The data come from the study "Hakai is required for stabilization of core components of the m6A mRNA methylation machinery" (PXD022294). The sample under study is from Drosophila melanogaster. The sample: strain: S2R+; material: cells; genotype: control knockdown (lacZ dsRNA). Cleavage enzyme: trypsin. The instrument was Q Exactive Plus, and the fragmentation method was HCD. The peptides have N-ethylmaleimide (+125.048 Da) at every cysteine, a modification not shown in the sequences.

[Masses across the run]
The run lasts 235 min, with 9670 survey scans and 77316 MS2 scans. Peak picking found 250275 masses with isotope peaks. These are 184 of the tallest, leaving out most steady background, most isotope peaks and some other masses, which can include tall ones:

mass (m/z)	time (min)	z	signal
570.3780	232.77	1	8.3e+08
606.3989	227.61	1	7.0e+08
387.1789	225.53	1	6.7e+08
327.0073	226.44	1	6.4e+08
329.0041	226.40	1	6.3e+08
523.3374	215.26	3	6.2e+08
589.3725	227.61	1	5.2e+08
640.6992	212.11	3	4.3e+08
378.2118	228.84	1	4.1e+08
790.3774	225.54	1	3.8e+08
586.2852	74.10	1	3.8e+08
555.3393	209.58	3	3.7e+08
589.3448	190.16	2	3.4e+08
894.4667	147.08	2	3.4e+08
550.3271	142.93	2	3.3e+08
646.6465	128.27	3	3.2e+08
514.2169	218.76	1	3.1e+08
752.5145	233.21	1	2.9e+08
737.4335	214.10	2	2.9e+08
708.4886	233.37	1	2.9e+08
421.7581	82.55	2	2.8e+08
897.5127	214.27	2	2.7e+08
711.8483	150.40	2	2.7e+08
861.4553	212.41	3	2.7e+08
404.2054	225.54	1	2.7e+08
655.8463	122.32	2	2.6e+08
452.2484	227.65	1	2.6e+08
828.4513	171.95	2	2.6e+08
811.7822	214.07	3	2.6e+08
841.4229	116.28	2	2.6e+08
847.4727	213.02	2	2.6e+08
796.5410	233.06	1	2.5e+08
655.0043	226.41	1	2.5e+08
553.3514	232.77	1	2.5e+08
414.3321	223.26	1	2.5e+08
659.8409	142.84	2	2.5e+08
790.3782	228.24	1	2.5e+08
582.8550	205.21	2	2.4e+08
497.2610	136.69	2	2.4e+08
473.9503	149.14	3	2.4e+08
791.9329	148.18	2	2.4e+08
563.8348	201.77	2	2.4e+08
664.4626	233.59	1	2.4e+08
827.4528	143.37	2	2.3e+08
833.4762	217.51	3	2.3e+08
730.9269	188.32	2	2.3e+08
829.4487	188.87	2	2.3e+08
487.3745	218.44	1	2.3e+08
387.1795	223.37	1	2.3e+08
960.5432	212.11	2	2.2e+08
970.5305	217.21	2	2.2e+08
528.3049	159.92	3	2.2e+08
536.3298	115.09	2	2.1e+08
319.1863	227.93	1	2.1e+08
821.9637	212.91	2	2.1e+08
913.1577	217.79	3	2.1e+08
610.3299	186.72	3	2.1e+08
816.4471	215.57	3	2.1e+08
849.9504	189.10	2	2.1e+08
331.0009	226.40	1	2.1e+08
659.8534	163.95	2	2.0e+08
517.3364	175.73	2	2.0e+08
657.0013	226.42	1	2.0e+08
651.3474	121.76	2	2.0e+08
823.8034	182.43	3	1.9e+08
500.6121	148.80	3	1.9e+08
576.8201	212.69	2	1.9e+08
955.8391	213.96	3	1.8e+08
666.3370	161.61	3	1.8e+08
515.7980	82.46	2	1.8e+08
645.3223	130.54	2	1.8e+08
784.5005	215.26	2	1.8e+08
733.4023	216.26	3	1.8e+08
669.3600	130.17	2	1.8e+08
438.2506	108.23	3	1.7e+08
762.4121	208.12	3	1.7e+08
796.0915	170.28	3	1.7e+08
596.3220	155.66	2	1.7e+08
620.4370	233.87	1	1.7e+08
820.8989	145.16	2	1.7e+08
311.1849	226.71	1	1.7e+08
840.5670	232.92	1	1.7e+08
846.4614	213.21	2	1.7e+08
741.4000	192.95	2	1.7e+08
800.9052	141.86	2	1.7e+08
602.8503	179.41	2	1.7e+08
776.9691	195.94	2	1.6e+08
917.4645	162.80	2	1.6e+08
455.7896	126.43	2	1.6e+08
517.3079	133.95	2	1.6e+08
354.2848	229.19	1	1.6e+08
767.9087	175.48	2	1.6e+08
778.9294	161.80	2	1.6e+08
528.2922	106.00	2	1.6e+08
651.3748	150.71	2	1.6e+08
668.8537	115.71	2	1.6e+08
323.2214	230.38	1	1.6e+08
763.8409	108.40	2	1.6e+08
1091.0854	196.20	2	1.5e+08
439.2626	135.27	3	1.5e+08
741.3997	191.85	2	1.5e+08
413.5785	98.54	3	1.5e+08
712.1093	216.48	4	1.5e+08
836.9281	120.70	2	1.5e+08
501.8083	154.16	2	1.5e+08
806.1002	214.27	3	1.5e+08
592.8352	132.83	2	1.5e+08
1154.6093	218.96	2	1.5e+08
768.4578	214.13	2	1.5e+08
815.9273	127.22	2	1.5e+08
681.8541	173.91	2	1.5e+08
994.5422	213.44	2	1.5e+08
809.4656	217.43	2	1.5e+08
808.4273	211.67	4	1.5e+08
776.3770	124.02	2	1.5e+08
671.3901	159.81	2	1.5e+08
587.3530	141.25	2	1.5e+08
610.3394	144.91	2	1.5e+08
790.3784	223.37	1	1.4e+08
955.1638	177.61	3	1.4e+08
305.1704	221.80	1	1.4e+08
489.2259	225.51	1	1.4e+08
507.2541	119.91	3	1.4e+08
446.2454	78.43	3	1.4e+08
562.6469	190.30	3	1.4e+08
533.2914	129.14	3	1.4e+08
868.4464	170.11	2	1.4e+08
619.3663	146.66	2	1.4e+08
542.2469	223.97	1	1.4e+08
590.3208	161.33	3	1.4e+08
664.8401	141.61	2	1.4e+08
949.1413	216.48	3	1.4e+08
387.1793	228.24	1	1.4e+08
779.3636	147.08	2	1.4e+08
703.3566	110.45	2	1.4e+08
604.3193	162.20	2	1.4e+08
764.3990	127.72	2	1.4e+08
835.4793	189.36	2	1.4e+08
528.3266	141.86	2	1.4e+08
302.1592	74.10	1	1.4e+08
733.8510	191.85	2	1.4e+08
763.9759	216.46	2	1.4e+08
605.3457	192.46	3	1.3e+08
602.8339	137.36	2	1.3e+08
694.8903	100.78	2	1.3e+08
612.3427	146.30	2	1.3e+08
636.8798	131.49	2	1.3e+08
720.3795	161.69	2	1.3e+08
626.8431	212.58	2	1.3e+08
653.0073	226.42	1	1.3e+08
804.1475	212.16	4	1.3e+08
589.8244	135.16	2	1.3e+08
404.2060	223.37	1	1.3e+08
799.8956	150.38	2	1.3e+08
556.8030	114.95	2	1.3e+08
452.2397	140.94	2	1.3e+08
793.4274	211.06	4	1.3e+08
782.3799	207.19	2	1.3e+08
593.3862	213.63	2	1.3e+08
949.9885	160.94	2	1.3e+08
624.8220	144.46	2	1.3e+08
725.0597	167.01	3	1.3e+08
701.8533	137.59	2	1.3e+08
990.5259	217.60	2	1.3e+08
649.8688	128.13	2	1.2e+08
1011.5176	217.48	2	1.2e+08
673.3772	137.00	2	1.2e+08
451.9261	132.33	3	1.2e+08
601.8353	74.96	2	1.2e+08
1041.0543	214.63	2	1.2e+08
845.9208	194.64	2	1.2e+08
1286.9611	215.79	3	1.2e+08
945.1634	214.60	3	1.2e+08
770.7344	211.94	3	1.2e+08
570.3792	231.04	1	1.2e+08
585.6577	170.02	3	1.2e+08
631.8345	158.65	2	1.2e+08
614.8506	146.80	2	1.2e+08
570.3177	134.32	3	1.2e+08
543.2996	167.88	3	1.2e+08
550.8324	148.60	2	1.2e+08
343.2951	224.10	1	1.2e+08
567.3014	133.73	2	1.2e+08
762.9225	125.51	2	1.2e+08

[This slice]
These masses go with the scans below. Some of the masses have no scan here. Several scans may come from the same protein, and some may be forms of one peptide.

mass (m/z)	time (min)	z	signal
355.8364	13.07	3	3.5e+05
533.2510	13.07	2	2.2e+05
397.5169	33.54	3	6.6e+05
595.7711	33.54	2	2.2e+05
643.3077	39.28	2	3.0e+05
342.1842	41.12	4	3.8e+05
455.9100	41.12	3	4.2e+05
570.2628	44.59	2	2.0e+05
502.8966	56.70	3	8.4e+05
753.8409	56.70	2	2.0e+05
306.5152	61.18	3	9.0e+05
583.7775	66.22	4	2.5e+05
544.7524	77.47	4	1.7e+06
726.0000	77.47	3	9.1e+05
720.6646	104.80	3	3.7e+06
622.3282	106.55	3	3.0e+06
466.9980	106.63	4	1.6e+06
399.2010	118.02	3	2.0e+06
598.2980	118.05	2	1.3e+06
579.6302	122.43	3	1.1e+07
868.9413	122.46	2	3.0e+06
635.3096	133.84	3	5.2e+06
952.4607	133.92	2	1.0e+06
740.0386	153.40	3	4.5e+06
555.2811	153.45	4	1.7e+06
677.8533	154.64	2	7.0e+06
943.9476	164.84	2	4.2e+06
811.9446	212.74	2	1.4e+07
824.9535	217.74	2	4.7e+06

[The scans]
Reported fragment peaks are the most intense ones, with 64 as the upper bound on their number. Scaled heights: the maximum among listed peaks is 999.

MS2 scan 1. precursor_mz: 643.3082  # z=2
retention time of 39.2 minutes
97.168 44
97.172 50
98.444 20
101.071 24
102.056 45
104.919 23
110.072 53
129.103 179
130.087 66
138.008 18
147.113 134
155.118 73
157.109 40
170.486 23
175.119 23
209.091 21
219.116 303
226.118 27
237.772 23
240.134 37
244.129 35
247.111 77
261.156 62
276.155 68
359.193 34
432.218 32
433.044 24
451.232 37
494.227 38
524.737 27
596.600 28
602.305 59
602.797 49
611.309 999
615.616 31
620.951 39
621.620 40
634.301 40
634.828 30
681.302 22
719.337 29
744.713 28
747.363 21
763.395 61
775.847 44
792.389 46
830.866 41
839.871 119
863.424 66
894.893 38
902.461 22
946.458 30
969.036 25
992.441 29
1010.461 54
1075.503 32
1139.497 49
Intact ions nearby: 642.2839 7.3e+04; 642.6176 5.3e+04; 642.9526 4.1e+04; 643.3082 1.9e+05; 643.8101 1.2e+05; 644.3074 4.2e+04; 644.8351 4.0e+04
Sequence: RITYEEAM[Oxidation]EK
Reliability: highly likely, 90%
Peak annotations: 102.056 Imm-E, 129.103 y1-H2O, 130.087 y1-NH3, 147.113 y1, 276.155 y2, 359.193 y3-CH4SO, 432.218 b7^2, 494.227 y4, 611.309 precursor-CH4SO^2, 634.301 precursor-H2O^2, 792.389 b6, 863.424 b7, 946.458 b8-CH4SO, 992.441 b8-H2O, 1010.461 b8, 1075.503 b9-CH4SO, 1139.497 b9

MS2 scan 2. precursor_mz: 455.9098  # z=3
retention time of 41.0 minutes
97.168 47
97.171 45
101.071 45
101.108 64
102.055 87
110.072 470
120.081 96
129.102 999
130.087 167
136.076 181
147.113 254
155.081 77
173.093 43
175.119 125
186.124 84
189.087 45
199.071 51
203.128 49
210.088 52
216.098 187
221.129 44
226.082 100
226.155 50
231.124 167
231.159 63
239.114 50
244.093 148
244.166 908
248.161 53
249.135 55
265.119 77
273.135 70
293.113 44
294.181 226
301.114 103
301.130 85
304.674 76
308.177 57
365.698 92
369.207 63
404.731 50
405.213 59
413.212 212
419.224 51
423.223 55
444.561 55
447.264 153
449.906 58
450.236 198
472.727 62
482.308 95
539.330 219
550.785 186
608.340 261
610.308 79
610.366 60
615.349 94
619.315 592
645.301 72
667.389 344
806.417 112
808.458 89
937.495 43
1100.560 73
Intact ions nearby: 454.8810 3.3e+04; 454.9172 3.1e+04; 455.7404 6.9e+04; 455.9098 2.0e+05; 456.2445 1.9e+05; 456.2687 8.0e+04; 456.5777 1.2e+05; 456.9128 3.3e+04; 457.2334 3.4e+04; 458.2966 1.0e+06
Sequence: KHYESLGKEFK
Reliability: almost certain, 99%
Peak annotations: 101.108 a1, 102.055 Imm-E, 110.072 Imm-H, 120.081 Imm-F, 129.102 y1-H2O, 130.087 y1-NH3, 136.076 Imm-Y, 147.113 y1, 249.135 b2-NH3, 294.181 y2, 304.674 y5^2, 404.731 y7^2, 405.213 y3-H2O, 413.212 y10^3, 423.223 y3, 449.906 precursor-H2O^3, 450.236 precursor-NH3^3, 550.785 y9^2, 608.340 y5, 610.308 b10^2, 619.315 y10^2, 645.301 b5, 808.458 y7, 937.495 y8, 1100.560 y9

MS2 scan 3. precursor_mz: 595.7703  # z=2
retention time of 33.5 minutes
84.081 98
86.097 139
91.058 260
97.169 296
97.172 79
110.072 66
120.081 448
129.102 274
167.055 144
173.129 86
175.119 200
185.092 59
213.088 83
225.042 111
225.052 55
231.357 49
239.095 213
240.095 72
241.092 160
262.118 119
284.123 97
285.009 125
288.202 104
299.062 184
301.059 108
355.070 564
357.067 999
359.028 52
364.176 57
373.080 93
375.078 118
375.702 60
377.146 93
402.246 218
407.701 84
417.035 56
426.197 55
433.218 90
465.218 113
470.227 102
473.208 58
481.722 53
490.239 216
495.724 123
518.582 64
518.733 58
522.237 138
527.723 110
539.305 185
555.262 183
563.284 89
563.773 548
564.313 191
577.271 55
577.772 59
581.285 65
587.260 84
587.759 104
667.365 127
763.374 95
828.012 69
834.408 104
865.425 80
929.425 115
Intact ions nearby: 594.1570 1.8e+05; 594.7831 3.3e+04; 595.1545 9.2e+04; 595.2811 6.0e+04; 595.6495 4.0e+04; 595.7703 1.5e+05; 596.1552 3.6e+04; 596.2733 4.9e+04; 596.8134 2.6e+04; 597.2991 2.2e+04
Sequence: FNDM[Oxidation]QHNLR
Reliability: almost certain, 99%
Peak annotations: 86.097 Imm-L/I, 110.072 Imm-H, 120.081 Imm-F, 175.119 y1, 262.118 b2, 288.202 y2, 375.702 y6-CH4SO^2, 377.146 b3, 402.246 y3, 407.701 y6^2, 433.218 y7-CH4SO^2, 465.218 y7^2, 490.239 y8-CH4SO^2, 522.237 y8^2, 539.305 y4, 563.773 precursor-CH4SO^2, 587.260 precursor-NH3^2, 587.759 precursor-NH3^2 iso1, 667.365 y5, 865.425 y7-CH4SO, 929.425 y7

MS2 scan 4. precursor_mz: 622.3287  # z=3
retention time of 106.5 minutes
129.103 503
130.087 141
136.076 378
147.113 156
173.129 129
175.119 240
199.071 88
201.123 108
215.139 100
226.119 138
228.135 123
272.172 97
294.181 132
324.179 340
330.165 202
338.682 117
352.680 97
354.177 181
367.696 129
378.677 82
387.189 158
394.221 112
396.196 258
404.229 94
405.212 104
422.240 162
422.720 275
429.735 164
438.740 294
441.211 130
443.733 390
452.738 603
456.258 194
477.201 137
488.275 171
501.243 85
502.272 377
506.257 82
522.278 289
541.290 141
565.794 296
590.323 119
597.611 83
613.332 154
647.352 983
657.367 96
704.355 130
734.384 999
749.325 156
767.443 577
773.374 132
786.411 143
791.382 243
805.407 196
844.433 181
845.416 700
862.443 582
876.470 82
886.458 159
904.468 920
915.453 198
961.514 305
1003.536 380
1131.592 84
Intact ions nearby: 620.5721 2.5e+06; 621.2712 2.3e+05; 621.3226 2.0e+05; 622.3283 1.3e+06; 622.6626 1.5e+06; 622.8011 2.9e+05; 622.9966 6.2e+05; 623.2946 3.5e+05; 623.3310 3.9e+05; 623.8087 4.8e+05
Sequence: KAGHFYSLVQSPQQFK
Reliability: almost certain, 99%
Peak annotations: 129.103 y1-H2O, 130.087 y1-NH3, 136.076 Imm-Y, 147.113 y1, 173.129 SL-CO internal, 201.123 SL internal, 226.119 PQ internal, 228.135 VQ internal, 294.181 y2, 324.179 y5^2, 352.680 b6^2, 354.177 PQQ internal, 367.696 y6^2, 387.189 b7-H2O^2, 394.221 b4, 396.196 b7^2, 404.229 y3-H2O, 405.212 y3-NH3, 422.240 y3, 422.720 y7-H2O^2, 441.211 QSPQ internal, 443.733 b8-H2O^2, 452.738 b8^2, 501.243 PQQF internal, 502.272 b9^2, 541.290 b5, 647.352 y5, 704.355 b6, 734.384 y6, 773.374 b7-H2O, 791.382 b7, 844.433 y7-H2O, 845.416 y7-NH3, 862.443 y7, 876.470 a8, 886.458 b8-H2O, 904.468 b8, 961.514 y8, 1003.536 b9, 1131.592 b10

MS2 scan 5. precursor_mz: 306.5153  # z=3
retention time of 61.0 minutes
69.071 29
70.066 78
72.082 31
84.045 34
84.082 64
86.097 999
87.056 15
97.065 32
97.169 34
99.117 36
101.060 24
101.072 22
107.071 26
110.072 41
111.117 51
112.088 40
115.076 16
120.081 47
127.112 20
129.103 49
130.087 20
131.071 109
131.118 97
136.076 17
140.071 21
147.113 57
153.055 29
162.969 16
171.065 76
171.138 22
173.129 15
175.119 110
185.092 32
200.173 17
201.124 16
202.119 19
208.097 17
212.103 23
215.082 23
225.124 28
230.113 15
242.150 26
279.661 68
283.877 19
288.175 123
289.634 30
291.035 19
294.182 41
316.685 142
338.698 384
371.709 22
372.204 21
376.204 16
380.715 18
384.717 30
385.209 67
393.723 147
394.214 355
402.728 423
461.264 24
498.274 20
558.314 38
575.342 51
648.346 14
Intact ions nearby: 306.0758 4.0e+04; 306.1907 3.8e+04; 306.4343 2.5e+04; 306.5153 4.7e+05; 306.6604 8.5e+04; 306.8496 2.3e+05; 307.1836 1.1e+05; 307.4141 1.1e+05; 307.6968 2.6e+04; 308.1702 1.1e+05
Sequence: LQTPFRR
Reliability: more likely than not, 65%
Peak annotations: 70.066 Imm-P, 84.045 Imm-Q-NH3, 86.097 Imm-L/I, 101.072 Imm-Q, 112.088 Imm-R-NH3, 120.081 Imm-F, 175.119 y1, 202.119 QT-CO internal, 212.103 QT-H2O internal, 225.124 b2-NH3, 230.113 QT internal, 242.150 b2, 279.661 y4-NH3^2, 288.175 y4^2, 338.698 y5^2, 393.723 y6-H2O^2, 394.214 y6-NH3^2, 402.728 y6^2, 461.264 y3-NH3, 558.314 y4-NH3, 575.342 y4

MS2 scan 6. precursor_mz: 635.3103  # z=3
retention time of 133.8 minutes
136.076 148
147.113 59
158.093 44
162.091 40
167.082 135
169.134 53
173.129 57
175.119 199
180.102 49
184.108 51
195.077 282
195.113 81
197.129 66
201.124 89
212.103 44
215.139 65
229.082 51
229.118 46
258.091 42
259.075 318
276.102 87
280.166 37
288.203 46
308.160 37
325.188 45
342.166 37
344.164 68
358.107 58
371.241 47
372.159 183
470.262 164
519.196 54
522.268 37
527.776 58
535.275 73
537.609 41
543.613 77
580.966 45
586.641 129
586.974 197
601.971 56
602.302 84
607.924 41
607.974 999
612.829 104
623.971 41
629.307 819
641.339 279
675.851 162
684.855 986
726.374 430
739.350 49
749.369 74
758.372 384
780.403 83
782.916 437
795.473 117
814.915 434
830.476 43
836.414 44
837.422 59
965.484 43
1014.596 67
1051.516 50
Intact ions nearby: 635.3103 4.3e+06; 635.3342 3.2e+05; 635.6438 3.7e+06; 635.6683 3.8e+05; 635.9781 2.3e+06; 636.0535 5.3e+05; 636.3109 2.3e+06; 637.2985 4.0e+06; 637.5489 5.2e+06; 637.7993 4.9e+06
Sequence: QM[Oxidation]LM[Oxidation]SGGIDRYFQVAR
Reliability: almost certain, 99%
Peak annotations: 136.076 Imm-Y, 158.093 y1-NH3, 175.119 y1, 201.124 ID-CO internal, 212.103 b2-CH4SO, 229.118 ID internal, 258.091 b2-H2O, 259.075 b2-NH3, 276.102 b2, 325.188 b3-CH4SO, 372.159 b3-NH3, 470.262 y7^2, 519.196 b4-NH3, 527.776 y8^2, 543.613 y14^3, 612.829 y10^2, 629.307 precursor-H2O^3, 641.339 y11^2, 675.851 y12-H2O^2, 684.855 y12^2, 726.374 y13-CH4SO^2, 749.369 y13-H2O^2, 758.372 y13^2, 782.916 y14-CH4SO^2, 814.915 y14^2

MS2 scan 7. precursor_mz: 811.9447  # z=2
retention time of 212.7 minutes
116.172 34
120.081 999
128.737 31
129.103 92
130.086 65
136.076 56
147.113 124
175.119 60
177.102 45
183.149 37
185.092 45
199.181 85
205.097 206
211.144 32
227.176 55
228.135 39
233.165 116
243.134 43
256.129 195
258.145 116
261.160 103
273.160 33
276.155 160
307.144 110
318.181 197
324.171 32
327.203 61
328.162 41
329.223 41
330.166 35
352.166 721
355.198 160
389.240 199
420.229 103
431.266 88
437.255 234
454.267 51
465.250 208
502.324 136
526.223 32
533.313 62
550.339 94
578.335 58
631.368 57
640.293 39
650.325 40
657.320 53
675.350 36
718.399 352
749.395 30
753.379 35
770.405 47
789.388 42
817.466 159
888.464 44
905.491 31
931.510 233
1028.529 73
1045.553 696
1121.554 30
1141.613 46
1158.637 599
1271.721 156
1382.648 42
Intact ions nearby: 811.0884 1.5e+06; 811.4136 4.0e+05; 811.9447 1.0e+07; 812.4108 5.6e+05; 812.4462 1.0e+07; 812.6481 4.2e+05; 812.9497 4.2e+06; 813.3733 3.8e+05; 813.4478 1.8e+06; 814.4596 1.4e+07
Sequence: FGFLLNNVSEIIEK
Reliability: almost certain, 99%
Peak annotations: 120.081 Imm-F, 129.103 y1-H2O, 130.086 y1-NH3, 147.113 y1, 177.102 a2, 199.181 LL-CO internal, 205.097 b2, 227.176 LL internal, 228.135 LN internal, 233.165 FL-CO internal, 243.134 EI internal, 258.145 y2-H2O, 261.160 FL internal, 276.155 y2, 318.181 GFL internal, 324.171 a3, 328.162 NNV internal, 330.166 SEI internal, 352.166 b3, 389.240 y3, 431.266 GFLL internal, 437.255 a4, 465.250 b4, 502.324 y4, 550.339 a5, 578.335 b5, 631.368 y5, 675.350 b6-NH3, 718.399 y6, 789.388 b7-NH3, 817.466 y7, 888.464 b8-NH3, 905.491 b8, 931.510 y8, 1028.529 y9-NH3, 1045.553 y9, 1121.554 b10, 1141.613 y10-NH3, 1158.637 y10, 1271.721 y11

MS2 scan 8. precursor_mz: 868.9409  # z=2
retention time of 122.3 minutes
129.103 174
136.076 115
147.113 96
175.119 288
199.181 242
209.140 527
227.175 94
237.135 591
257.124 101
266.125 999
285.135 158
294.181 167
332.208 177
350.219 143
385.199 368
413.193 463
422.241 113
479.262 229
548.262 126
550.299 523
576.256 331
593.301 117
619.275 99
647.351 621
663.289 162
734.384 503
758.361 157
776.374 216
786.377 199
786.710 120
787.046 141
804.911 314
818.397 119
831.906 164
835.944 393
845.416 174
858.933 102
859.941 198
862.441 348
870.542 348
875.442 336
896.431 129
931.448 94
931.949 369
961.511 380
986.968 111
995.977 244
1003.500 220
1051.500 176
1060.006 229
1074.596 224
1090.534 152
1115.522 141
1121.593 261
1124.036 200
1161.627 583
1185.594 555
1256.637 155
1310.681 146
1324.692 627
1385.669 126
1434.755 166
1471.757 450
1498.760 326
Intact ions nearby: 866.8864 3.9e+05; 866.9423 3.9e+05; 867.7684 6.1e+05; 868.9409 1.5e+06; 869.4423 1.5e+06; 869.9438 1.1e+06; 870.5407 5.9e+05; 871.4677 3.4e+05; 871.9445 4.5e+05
Against scan 4, this peptide measures about 128.10 Da lighter. Shared peaks include scan 4's y1, y2, y3, y5, y6, y7 and y8. Shifted by that mass: scan 4's b4 to 266.125 (b3 here), b5 to 413.193 (b4 here), b6 to 576.256 (b5 here), b7 to 663.289 (b6 here), b8 to 776.374 (b7 here).
Sequence: AGHFYSLVQSPQQFK
Reliability: almost certain, 99%
Peak annotations: 129.103 y1-H2O, 136.076 Imm-Y, 147.113 y1, 257.124 QQ internal, 266.125 b3, 285.135 HF internal, 294.181 y2, 385.199 a4, 413.193 b4, 422.241 y3, 548.262 a5, 550.299 y4, 576.256 b5, 647.351 y5, 663.289 b6, 734.384 y6, 758.361 b7-H2O, 776.374 b7, 804.911 y13^2, 845.416 y7-NH3, 859.941 precursor-H2O^2, 862.441 y7, 875.442 b8, 961.511 y8, 1003.500 b9, 1074.596 y9, 1090.534 b10, 1161.627 y10, 1324.692 y11, 1471.757 y12

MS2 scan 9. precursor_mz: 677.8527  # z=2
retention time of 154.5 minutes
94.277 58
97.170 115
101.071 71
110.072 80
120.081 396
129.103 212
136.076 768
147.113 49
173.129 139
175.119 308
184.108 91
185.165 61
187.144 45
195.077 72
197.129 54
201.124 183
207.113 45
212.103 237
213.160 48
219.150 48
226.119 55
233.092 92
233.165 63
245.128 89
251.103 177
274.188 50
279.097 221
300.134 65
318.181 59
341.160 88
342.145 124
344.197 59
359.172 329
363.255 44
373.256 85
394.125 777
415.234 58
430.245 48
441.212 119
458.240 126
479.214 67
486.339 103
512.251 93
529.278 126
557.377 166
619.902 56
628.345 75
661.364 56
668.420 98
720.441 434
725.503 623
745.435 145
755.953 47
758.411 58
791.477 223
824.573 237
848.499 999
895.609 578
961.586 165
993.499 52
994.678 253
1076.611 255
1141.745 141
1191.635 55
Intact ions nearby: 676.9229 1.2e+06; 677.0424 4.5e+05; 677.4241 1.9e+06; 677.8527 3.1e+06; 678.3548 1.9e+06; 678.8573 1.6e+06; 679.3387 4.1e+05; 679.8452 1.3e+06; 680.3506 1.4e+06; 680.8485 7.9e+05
Sequence: YDDLGAYAIVVR
Reliability: almost certain, 99%
Peak annotations: 136.076 Imm-Y, 175.119 y1, 185.165 IV-CO internal, 213.160 IV internal, 251.103 a2, 274.188 y2, 279.097 b2, 373.256 y3, 394.125 b3, 486.339 y4, 557.377 y5, 720.441 y6, 791.477 y7, 848.499 y8, 961.586 y9, 1076.611 y10, 1191.635 y11
Likely co-fragmented peptide: NPFVAVPIVLKR, charge 2, m/z 676.92; its peaks: 212.103 b2, 359.172 b3, 458.240 b4, 529.278 b5, 628.345 b6, 725.503 y6, 824.573 y7, 895.609 y8, 994.678 y9, 1141.745 y10

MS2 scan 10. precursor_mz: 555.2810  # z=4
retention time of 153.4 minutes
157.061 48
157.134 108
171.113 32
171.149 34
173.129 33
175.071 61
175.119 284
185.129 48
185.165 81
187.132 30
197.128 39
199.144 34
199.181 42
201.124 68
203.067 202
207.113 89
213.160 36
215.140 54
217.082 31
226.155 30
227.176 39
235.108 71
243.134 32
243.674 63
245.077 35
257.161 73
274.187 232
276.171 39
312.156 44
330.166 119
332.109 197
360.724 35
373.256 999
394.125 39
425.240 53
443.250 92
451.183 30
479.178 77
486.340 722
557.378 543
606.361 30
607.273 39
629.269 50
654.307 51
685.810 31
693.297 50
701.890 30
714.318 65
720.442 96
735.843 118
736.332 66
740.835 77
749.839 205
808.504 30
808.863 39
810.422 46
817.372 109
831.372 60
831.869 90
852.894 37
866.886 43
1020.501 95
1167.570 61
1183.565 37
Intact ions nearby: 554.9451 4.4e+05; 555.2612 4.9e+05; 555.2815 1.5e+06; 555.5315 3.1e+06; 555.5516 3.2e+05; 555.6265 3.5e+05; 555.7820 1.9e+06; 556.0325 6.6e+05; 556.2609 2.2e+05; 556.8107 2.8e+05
Relative to scan 9, the neutral mass is about 863.40 Da heavier. Shared peaks include scan 9's y1, y2, y3, y4, y5 and y6.
Sequence: SDEFKEKYDDLGAYAIVVR
Reliability: almost certain, 99%
Peak annotations: 157.134 AI-CO internal, 171.113 LG internal, 171.149 VV-CO internal, 175.071 a2, 175.119 y1, 185.129 AI internal, 185.165 IV-CO internal, 187.132 y3^2, 199.144 VV internal, 203.067 b2, 207.113 AY-CO internal, 213.160 IV internal, 217.082 DE-CO internal, 235.108 AY internal, 243.674 y4^2, 245.077 DE internal, 257.161 y2-NH3, 274.187 y2, 276.171 FK internal, 332.109 b3, 360.724 y6^2, 373.256 y3, 394.125 YDD internal, 451.183 a4, 479.178 b4, 486.340 y4, 557.378 y5, 607.273 b5, 629.269 b10^2, 685.810 b11^2, 714.318 b12^2, 720.442 y6, 740.835 b13-H2O^2, 749.839 b13^2, 831.372 b14^2, 831.869 b14^2 iso1, 866.886 b15^2

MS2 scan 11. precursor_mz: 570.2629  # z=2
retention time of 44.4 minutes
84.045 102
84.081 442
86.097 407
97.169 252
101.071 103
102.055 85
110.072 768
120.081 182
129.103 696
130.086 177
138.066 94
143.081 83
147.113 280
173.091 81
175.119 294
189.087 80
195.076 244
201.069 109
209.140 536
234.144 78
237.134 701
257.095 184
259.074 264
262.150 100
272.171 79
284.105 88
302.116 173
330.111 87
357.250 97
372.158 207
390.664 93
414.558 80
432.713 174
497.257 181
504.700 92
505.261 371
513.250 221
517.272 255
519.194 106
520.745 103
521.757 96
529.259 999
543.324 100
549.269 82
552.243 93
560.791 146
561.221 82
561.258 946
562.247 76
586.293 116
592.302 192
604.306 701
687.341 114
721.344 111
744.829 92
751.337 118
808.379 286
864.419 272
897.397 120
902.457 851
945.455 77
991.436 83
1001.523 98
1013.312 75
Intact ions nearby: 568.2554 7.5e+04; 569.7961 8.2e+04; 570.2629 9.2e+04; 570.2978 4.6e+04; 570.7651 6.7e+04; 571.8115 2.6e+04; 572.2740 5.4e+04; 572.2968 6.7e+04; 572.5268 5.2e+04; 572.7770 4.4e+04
Sequence: QM[Oxidation]LM[Oxidation]SGGIDR
Reliability: almost certain, 99%
Peak annotations: 84.045 Imm-Q-NH3, 86.097 Imm-L/I, 101.071 a1, 175.119 y1, 259.074 b2-NH3, 372.158 b3-NH3, 432.713 y8^2, 517.272 y5, 519.194 b4-NH3, 561.258 precursor-H2O^2, 586.293 y6-H2O, 604.306 y6, 687.341 y7-CH4SO, 751.337 y7, 864.419 y8

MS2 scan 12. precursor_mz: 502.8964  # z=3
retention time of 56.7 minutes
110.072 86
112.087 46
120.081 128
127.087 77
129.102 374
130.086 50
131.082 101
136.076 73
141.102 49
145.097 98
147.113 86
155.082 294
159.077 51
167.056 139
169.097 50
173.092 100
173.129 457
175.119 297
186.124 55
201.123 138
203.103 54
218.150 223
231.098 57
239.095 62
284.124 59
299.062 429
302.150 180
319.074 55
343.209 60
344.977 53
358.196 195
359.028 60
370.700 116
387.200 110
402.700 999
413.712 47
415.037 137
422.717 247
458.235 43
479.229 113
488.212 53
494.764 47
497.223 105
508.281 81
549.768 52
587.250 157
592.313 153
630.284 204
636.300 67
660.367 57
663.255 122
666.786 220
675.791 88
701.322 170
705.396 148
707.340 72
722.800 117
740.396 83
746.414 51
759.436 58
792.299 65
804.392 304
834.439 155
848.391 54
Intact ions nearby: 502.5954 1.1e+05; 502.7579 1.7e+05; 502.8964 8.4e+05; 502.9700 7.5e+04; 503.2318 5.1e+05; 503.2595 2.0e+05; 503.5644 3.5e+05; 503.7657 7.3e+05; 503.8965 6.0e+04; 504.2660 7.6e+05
Sequence: CYRDEATRPDR
Reliability: highly likely, 90%
Peak annotations: 112.087 Imm-R-NH3, 136.076 Imm-Y, 175.119 y1, 358.196 y6^2, 387.200 y3, 413.712 y7-H2O^2, 422.717 y7^2, 497.223 precursor-NH3^3, 549.768 y9-NH3^2, 663.255 b4, 666.786 b10^2, 792.299 b5

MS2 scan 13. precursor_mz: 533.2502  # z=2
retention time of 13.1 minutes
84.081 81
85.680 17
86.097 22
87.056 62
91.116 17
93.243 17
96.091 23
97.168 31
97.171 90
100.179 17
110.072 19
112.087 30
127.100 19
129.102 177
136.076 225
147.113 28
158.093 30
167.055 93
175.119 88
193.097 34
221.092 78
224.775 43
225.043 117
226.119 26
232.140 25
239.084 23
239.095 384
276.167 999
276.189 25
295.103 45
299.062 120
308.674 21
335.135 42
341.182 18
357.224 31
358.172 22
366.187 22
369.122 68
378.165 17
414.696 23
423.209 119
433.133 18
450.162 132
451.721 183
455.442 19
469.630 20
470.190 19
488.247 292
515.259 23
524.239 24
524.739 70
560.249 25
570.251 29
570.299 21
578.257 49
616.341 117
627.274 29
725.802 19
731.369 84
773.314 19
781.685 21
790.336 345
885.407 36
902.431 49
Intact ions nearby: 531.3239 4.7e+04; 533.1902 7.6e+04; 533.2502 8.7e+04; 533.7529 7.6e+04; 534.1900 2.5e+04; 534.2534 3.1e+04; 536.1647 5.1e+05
Sequence: YGNDKPDTR
Reliability: almost certain, 99%
Peak annotations: 84.081 Imm-K-NH3, 87.056 Imm-N, 112.087 Imm-R-NH3, 136.076 Imm-Y, 158.093 y1-NH3, 175.119 y1, 193.097 a2, 221.092 b2, 276.167 y2, 308.674 y5^2, 335.135 b3, 341.182 DKP internal, 358.172 NDK internal, 366.187 y6^2, 414.696 y7-NH3^2, 423.209 y7^2, 433.133 b4-NH3, 450.162 b4, 451.721 y8^2, 488.247 y4, 524.739 precursor-NH3^2, 560.249 b5-H2O, 578.257 b5, 616.341 y5, 731.369 y6, 773.314 b7-NH3, 790.336 b7, 885.407 y8-NH3, 902.431 y8

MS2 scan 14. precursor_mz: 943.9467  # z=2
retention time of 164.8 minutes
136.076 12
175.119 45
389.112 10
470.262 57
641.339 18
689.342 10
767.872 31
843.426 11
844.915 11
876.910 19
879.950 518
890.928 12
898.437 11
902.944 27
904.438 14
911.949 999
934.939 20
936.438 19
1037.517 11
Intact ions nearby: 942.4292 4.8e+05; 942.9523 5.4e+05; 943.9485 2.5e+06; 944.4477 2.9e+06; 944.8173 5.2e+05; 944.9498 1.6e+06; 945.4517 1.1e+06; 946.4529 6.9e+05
Sequence: [Gln->pyro-Glu]-QM[Oxidation]LM[Oxidation]SGGIDRYFQVAR
Reliability: about even, 60%
Peak annotations: 136.076 Imm-Y, 175.119 y1, 641.339 y11^2, 911.949 precursor-CH4SO^2, 934.939 precursor-H2O^2, 1037.517 y8-NH3

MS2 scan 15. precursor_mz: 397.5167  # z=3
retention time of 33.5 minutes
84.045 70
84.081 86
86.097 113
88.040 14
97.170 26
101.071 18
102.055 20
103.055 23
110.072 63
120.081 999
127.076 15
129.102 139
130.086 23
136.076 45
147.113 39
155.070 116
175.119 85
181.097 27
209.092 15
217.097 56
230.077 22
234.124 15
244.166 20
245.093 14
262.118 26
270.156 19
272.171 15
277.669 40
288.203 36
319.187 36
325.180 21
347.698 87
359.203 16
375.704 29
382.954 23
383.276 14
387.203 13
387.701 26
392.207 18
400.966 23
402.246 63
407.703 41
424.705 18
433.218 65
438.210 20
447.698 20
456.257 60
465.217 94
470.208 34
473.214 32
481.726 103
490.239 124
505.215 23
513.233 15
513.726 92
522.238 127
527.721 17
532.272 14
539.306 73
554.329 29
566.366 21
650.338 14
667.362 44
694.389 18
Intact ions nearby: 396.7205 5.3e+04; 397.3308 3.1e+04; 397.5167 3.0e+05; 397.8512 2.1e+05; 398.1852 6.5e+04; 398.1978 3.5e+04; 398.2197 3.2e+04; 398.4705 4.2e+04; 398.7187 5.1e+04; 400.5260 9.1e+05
Same neutral mass as scan 3, at another charge and at about the same time. The peaks in common include that scan's y1, y2, y3, y4, y5, y6^2, y7^2 and y8^2.
Sequence: FNDM[Oxidation]QHNLR
Reliability: almost certain, 99%
Peak annotations: 84.045 Imm-Q-NH3, 86.097 Imm-L/I, 88.040 Imm-D, 101.071 Imm-Q, 110.072 Imm-H, 120.081 Imm-F, 175.119 y1, 230.077 ND internal, 234.124 a2, 245.093 b2-NH3, 262.118 b2, 270.156 y4^2, 288.203 y2, 375.704 y6-CH4SO^2, 402.246 y3, 407.703 y6^2, 433.218 y7-CH4SO^2, 465.217 y7^2, 490.239 y8-CH4SO^2, 513.233 y8-H2O^2, 513.726 y8-NH3^2, 522.238 y8^2, 539.306 y4, 650.338 y5-NH3, 667.362 y5

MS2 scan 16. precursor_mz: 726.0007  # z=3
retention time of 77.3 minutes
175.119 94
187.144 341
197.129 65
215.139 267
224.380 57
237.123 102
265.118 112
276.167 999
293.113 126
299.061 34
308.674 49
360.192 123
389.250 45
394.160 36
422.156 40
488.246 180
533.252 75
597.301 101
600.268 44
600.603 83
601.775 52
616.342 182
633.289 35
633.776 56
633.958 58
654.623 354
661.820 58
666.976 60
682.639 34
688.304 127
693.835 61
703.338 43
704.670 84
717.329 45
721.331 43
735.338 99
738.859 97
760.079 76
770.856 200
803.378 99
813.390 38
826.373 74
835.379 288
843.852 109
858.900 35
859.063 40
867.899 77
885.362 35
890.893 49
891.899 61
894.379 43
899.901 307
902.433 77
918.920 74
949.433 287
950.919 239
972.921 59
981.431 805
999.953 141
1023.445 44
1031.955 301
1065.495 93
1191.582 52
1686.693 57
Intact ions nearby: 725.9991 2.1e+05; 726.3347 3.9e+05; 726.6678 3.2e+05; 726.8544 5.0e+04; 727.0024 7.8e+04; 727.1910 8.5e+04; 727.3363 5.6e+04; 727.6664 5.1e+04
Relative to scan 13, this peptide measures about 1110.49 Da heavier. Shared peaks include that scan's y1, y2, y4, y5, y5^2 and y8.
Sequence: ITYEEAM[Oxidation]EKYGNDKPDTR
Reliability: almost certain, 99%
Peak annotations: 175.119 y1, 187.144 a2, 197.129 b2-H2O, 215.139 b2, 237.123 TY-CO internal, 265.118 TY internal, 276.167 y2, 293.113 YE internal, 308.674 y5^2, 360.192 b3-H2O, 394.160 TYE internal, 422.156 YEE internal, 488.246 y4, 533.252 y9^2, 597.301 y10^2, 600.268 y15^3, 600.603 y15^3 iso1, 616.342 y5, 654.623 y16^3, 661.820 y11^2, 688.304 y17^3, 703.338 y12-CH4SO^2, 704.670 precursor-CH4SO^3, 735.338 y12^2, 738.859 y13-CH4SO^2, 770.856 y13^2, 803.378 y14-CH4SO^2, 826.373 y14-H2O^2, 835.379 y14^2, 867.899 y15-CH4SO^2, 890.893 y15-H2O^2, 899.901 y15^2, 902.433 y8, 949.433 y16-CH4SO^2, 950.919 b16^2, 972.921 y16-NH3^2, 981.431 y16^2, 999.953 y17-CH4SO^2, 1023.445 y17-NH3^2, 1031.955 y17^2, 1065.495 y9

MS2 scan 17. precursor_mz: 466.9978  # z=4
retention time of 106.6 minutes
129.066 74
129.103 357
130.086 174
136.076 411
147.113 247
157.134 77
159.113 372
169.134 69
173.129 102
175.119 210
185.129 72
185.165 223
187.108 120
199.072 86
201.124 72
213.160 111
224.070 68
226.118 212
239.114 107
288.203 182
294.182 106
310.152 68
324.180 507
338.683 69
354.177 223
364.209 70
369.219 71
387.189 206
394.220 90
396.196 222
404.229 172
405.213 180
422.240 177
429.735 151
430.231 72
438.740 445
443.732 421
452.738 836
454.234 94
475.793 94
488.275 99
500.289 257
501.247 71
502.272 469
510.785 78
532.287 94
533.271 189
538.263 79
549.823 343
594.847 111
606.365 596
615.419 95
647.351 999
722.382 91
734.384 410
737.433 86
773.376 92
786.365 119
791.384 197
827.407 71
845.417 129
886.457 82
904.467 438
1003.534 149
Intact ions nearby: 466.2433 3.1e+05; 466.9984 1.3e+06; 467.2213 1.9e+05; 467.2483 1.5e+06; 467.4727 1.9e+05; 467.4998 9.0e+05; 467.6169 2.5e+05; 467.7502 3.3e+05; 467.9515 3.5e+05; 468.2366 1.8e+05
The same neutral mass as scan 4, in a different charge state and at about the same time. Shared peaks include scan 4's b9, b9^2, y1, y2, y3, y5, y5^2 and y6.
Sequence: KAGHFYSLVQSPQQFK
Reliability: almost certain, 99%
Peak annotations: 129.066 AG internal, 129.103 y1-H2O, 130.086 y1-NH3, 136.076 Imm-Y, 147.113 y1, 173.129 SL-CO internal, 185.165 LV-CO internal, 201.124 SL internal, 213.160 LV internal, 226.118 PQ internal, 294.182 y2, 324.180 y5^2, 354.177 PQQ internal, 387.189 b7-H2O^2, 394.220 b4, 396.196 b7^2, 404.229 y3-H2O, 405.213 y3-NH3, 422.240 y3, 443.732 b8-H2O^2, 452.738 b8^2, 501.247 PQQF internal, 502.272 b9^2, 532.287 y4-H2O, 533.271 y4-NH3, 647.351 y5, 734.384 y6, 773.376 b7-H2O, 791.384 b7, 845.417 y7-NH3, 886.457 b8-H2O, 904.467 b8, 1003.534 b9

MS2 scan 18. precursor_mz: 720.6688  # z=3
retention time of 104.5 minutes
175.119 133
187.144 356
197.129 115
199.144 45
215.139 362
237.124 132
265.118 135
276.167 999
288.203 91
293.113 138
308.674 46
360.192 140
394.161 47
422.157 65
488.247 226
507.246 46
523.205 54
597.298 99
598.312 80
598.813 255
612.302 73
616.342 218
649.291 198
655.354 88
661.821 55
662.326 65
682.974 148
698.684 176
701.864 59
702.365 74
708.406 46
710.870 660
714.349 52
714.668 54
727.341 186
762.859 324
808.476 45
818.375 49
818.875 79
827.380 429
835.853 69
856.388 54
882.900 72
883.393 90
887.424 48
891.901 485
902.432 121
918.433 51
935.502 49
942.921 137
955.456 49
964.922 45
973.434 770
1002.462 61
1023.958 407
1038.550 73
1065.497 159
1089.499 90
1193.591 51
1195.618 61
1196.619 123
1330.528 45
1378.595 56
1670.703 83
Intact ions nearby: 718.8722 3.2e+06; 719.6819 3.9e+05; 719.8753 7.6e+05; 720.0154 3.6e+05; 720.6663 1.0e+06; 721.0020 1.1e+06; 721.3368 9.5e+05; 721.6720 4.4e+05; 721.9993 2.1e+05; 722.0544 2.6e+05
Against scan 16, this peptide measures about 16.00 Da lighter. Recurring here: scan 16's y2, y4, y5, y5^2, y8, y9, y10^2 and y11^2. Shifted by that mass, divided by the ion's charge: scan 16's b16^2 to 942.921, y12^2 to 727.341, y13^2 to 762.859, y14^2 to 827.380, y15^2 to 891.901.
Sequence: ITYEEAMEKYGNDKPDTR
Reliability: almost certain, 99%
Peak annotations: 175.119 y1, 187.144 a2, 197.129 b2-H2O, 215.139 b2, 237.124 TY-CO internal, 265.118 TY internal, 276.167 y2, 293.113 YE internal, 308.674 y5^2, 360.192 b3-H2O, 394.161 TYE internal, 422.157 YEE internal, 488.247 y4, 507.246 b4, 523.205 TYEE internal, 597.298 y10^2, 616.342 y5, 649.291 b11-H2O^2, 661.821 y11^2, 662.326 y11^2 iso1, 682.974 y17^3, 714.349 y6-NH3, 714.668 precursor-H2O^3, 727.341 y12^2, 762.859 y13^2, 818.375 y14-H2O^2, 818.875 y14-NH3^2, 827.380 y14^2, 882.900 y15-H2O^2, 883.393 y15-NH3^2, 891.901 y15^2, 902.432 y8, 942.921 b16^2, 964.922 y16-NH3^2, 973.434 y16^2, 1023.958 y17^2, 1065.497 y9, 1193.591 y10

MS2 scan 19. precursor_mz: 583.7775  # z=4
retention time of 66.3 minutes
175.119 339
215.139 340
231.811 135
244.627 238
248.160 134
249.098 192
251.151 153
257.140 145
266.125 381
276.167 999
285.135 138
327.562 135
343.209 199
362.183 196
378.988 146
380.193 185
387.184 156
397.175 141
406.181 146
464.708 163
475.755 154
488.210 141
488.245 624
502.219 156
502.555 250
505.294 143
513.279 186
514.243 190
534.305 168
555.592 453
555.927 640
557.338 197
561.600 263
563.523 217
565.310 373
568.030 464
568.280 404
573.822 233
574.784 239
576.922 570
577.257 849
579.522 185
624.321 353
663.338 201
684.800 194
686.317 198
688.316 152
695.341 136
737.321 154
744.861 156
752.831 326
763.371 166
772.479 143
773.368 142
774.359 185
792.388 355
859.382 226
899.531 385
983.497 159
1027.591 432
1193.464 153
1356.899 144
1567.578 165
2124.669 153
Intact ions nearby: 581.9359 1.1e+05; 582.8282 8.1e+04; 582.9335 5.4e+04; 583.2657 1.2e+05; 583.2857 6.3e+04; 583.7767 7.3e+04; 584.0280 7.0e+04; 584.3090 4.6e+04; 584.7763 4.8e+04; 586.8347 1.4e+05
Compared with scan 16, the neutral mass is about 156.10 Da heavier. Recurring here: that scan's y1, y2, y4 and y17^3.
Sequence: RITYEEAM[Oxidation]EKYGNDKPDTR
Reliability: more likely than not, 65%
Peak annotations: 175.119 y1, 244.627 y4^2, 276.167 y2, 488.245 y4, 514.243 y13^3, 534.305 b4, 579.522 precursor-NH3^4, 663.338 b5, 686.317 b17^3, 688.316 y17^3, 792.388 b6
Likely co-fragmented peptide: HQQTITIPAR, charge 2, m/z 582.83; its peaks: 266.125 b2, 343.209 y3, 557.338 y5, 899.531 y8, 1027.591 y9

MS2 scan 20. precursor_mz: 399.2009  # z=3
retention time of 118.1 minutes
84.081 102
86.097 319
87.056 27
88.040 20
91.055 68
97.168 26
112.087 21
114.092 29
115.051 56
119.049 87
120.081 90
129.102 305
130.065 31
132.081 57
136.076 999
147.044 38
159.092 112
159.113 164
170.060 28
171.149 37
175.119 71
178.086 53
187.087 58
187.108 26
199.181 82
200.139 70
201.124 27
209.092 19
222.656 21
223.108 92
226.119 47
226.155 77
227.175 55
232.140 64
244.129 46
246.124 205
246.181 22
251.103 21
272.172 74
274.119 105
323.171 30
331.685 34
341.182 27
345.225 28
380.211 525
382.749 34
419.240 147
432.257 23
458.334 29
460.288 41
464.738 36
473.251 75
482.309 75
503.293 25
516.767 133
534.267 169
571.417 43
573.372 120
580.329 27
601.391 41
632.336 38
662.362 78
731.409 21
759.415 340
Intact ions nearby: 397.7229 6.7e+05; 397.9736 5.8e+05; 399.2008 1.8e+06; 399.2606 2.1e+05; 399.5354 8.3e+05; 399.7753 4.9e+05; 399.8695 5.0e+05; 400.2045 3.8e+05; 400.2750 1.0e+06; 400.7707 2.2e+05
Sequence: YSWPKDFPR
Reliability: almost certain, 99%
Peak annotations: 84.081 Imm-K-NH3, 88.040 Imm-D, 112.087 Imm-R-NH3, 120.081 Imm-F, 136.076 Imm-Y, 159.092 Imm-W, 175.119 y1, 223.108 a2, 226.155 PK internal, 244.129 KD internal, 246.124 SW-CO internal, 251.103 b2, 272.172 y2, 274.119 SW internal, 323.171 y5-NH3^2, 331.685 y5^2, 341.182 PKD internal, 380.211 y6^2, 419.240 y3, 464.738 y7-NH3^2, 473.251 y7^2, 516.767 y8^2, 534.267 y4, 662.362 y5, 759.415 y6

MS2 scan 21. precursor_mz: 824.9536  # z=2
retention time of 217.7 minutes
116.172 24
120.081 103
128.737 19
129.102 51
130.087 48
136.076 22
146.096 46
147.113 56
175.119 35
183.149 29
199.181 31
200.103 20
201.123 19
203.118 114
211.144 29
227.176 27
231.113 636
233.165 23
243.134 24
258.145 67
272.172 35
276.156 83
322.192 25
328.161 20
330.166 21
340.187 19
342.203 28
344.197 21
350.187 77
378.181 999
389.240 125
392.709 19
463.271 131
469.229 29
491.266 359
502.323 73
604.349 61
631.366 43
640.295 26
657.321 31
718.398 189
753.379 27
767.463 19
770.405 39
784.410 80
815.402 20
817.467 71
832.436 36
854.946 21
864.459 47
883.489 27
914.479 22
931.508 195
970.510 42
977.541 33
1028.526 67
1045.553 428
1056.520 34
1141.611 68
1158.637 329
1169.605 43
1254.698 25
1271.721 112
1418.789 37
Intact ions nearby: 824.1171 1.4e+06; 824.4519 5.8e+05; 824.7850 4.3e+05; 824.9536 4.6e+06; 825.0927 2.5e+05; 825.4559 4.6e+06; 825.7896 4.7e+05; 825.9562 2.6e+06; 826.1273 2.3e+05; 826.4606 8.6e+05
Against scan 7, the neutral mass is about 26.02 Da heavier. The peaks in common include scan 7's y2, y3, y4, y5, y7, y9, y10 and y11. Moved by the same mass: that scan's b2 to 231.113, b3 to 378.181, b4 to 491.266, b5 to 604.349, b8 to 931.508.
Sequence: [Delta:H(2)C(2)]-FGFLLNNVSEIIEK
Reliability: highly likely, 85%
Peak annotations: 120.081 Imm-F, 129.102 y1-H2O, 130.087 y1-NH3, 146.096 a1, 147.113 y1, 199.181 LL-CO internal, 203.118 a2, 227.176 LL internal, 231.113 b2, 243.134 EI internal, 258.145 y2-H2O, 276.156 y2, 328.161 NNV internal, 330.166 SEI internal, 350.187 a3, 378.181 b3, 389.240 y3, 463.271 a4, 491.266 b4, 502.323 y4, 604.349 b5, 631.366 y5, 718.398 b6, 815.402 b7-NH3, 817.467 y7, 832.436 b7, 914.479 b8-NH3, 931.508 b8, 1028.526 y9-NH3, 1045.553 y9, 1141.611 y10-NH3, 1158.637 y10, 1254.698 y11-NH3, 1271.721 y11, 1418.789 y12

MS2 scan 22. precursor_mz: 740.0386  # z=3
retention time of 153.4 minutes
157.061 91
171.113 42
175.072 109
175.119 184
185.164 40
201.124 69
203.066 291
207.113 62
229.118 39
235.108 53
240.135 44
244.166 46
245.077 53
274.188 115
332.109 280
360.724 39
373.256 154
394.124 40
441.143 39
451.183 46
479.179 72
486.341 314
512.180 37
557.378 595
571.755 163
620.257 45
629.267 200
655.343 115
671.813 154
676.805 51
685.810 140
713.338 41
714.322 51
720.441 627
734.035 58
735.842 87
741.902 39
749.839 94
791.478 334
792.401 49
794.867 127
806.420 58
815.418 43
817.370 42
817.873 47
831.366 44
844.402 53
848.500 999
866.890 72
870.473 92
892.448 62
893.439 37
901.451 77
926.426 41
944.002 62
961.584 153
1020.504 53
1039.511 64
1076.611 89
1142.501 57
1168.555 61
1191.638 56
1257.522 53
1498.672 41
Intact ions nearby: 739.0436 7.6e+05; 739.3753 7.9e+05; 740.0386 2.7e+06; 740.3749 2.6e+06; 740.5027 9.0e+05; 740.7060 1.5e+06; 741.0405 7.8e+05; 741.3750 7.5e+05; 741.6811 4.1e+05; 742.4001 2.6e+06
The same neutral mass as scan 10, in a different charge state and at about the same time. Recurring here: scan 10's b15^2, y1, y2, y3, y4, y5, y6 and y6^2.
Sequence: SDEFKEKYDDLGAYAIVVR
Reliability: almost certain, 99%
Peak annotations: 171.113 LG internal, 175.072 a2, 175.119 y1, 201.124 DL-CO internal, 203.066 b2, 207.113 AY-CO internal, 229.118 DL internal, 235.108 AY internal, 245.077 DE internal, 274.188 y2, 332.109 b3, 360.724 y6^2, 373.256 y3, 394.124 YDD internal, 451.183 a4, 479.179 b4, 486.341 y4, 557.378 y5, 571.755 b9^2, 620.257 b10-H2O^2, 629.267 b10^2, 676.805 b11-H2O^2, 685.810 b11^2, 714.322 b12^2, 720.441 y6, 734.035 precursor-H2O^3, 741.902 y13^2, 749.839 b13^2, 791.478 y7, 806.420 y14^2, 831.366 b14^2, 848.500 y8, 866.890 b15^2, 870.473 y15^2, 944.002 y16^2, 961.584 y9, 1076.611 y10, 1142.501 b9, 1191.638 y11, 1257.522 b10, 1498.672 b13

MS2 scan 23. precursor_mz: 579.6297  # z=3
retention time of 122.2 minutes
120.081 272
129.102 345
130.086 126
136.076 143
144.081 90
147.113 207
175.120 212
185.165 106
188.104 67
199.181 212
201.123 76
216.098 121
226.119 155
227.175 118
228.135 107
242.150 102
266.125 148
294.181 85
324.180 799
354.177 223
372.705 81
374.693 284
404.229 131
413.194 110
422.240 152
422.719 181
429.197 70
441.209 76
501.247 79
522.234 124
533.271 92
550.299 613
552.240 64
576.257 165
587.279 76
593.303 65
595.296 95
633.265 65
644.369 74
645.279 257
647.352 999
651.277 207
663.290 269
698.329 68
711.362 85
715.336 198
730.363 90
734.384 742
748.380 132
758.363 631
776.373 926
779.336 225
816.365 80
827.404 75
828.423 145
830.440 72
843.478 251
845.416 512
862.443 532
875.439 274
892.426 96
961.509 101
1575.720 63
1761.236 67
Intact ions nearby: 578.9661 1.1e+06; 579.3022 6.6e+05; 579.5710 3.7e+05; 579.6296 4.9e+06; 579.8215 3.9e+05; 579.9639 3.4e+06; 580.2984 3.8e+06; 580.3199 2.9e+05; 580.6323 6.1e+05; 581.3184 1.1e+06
The same neutral mass as scan 8, at another charge and at about the same time. Recurring here: that scan's y1, y2, y3, y4, y5, y6, y7 and y8.
Sequence: AGHFYSLVQSPQQFK
Reliability: almost certain, 99%
Peak annotations: 120.081 Imm-F, 129.102 y1-H2O, 130.086 y1-NH3, 136.076 Imm-Y, 147.113 y1, 188.104 QS-CO internal, 201.123 SL internal, 216.098 QS internal, 226.119 PQ internal, 228.135 VQ internal, 266.125 b3, 294.181 y2, 324.180 y5^2, 354.177 PQQ internal, 404.229 y3-H2O, 413.194 b4, 422.240 y3, 422.719 y7-H2O^2, 441.209 QSPQ internal, 501.247 PQQF internal, 533.271 y4-NH3, 550.299 y4, 576.257 b5, 645.279 b6-H2O, 647.352 y5, 663.290 b6, 734.384 y6, 748.380 a7, 758.363 b7-H2O, 776.373 b7, 845.416 y7-NH3, 862.443 y7, 875.439 b8, 961.509 y8

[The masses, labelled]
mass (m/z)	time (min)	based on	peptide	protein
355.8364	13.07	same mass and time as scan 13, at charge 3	YGNDKPDTR	AspRS-m
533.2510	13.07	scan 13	YGNDKPDTR	AspRS-m
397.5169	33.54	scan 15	FNDM[Oxidation]QHNLR	AspRS-m
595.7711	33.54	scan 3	FNDM[Oxidation]QHNLR	AspRS-m
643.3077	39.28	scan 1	RITYEEAM[Oxidation]EK	AspRS-m
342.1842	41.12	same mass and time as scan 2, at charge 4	KHYESLGKEFK	AspRS-m
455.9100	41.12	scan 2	KHYESLGKEFK	AspRS-m
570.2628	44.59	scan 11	QM[Oxidation]LM[Oxidation]SGGIDR	AspRS-m
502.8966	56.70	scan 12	CYRDEATRPDR	AspRS-m
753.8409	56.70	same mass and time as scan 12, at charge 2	CYRDEATRPDR	AspRS-m
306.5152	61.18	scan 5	LQTPFRR (uncertain)	AspRS-m, if the peptide is right
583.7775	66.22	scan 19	RITYEEAM[Oxidation]EKYGNDKPDTR (uncertain)	AspRS-m, if the peptide is right
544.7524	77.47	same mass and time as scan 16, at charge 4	ITYEEAM[Oxidation]EKYGNDKPDTR	AspRS-m
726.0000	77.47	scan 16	ITYEEAM[Oxidation]EKYGNDKPDTR	AspRS-m
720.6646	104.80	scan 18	ITYEEAMEKYGNDKPDTR	AspRS-m
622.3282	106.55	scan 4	KAGHFYSLVQSPQQFK	AspRS-m
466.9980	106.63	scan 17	KAGHFYSLVQSPQQFK	AspRS-m
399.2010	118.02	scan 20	YSWPKDFPR	AspRS-m
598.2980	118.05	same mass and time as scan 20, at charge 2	YSWPKDFPR	AspRS-m
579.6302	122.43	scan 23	AGHFYSLVQSPQQFK	AspRS-m
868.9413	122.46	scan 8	AGHFYSLVQSPQQFK	AspRS-m
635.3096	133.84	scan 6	QM[Oxidation]LM[Oxidation]SGGIDRYFQVAR	AspRS-m
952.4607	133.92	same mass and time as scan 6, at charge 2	QM[Oxidation]LM[Oxidation]SGGIDRYFQVAR	AspRS-m
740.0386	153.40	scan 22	SDEFKEKYDDLGAYAIVVR	AspRS-m
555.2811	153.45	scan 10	SDEFKEKYDDLGAYAIVVR	AspRS-m
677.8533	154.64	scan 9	YDDLGAYAIVVR	AspRS-m
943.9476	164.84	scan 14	[Gln->pyro-Glu]-QM[Oxidation]LM[Oxidation]SGGIDRYFQVAR (uncertain)	AspRS-m, if the peptide is right
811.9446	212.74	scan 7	FGFLLNNVSEIIEK	AspRS-m
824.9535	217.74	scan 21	[Delta:H(2)C(2)]-FGFLLNNVSEIIEK	AspRS-m

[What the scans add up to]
- Scans 1, 2, 3, 4, 6, 7, 8, 9, 10, 11, 12, 13, 15, 16, 17, 18, 20, 21, 22 and 23: 14 peptides of Aspartyl-tRNA synthetase, mitochondrial, isoform D (AspRS-m, M9PDL2). These scans cover residues 592-600, 644-686, 715-723, 730-781 and 793-803 of its 1139 residues. Scans 5, 14 and 19 may belong here too.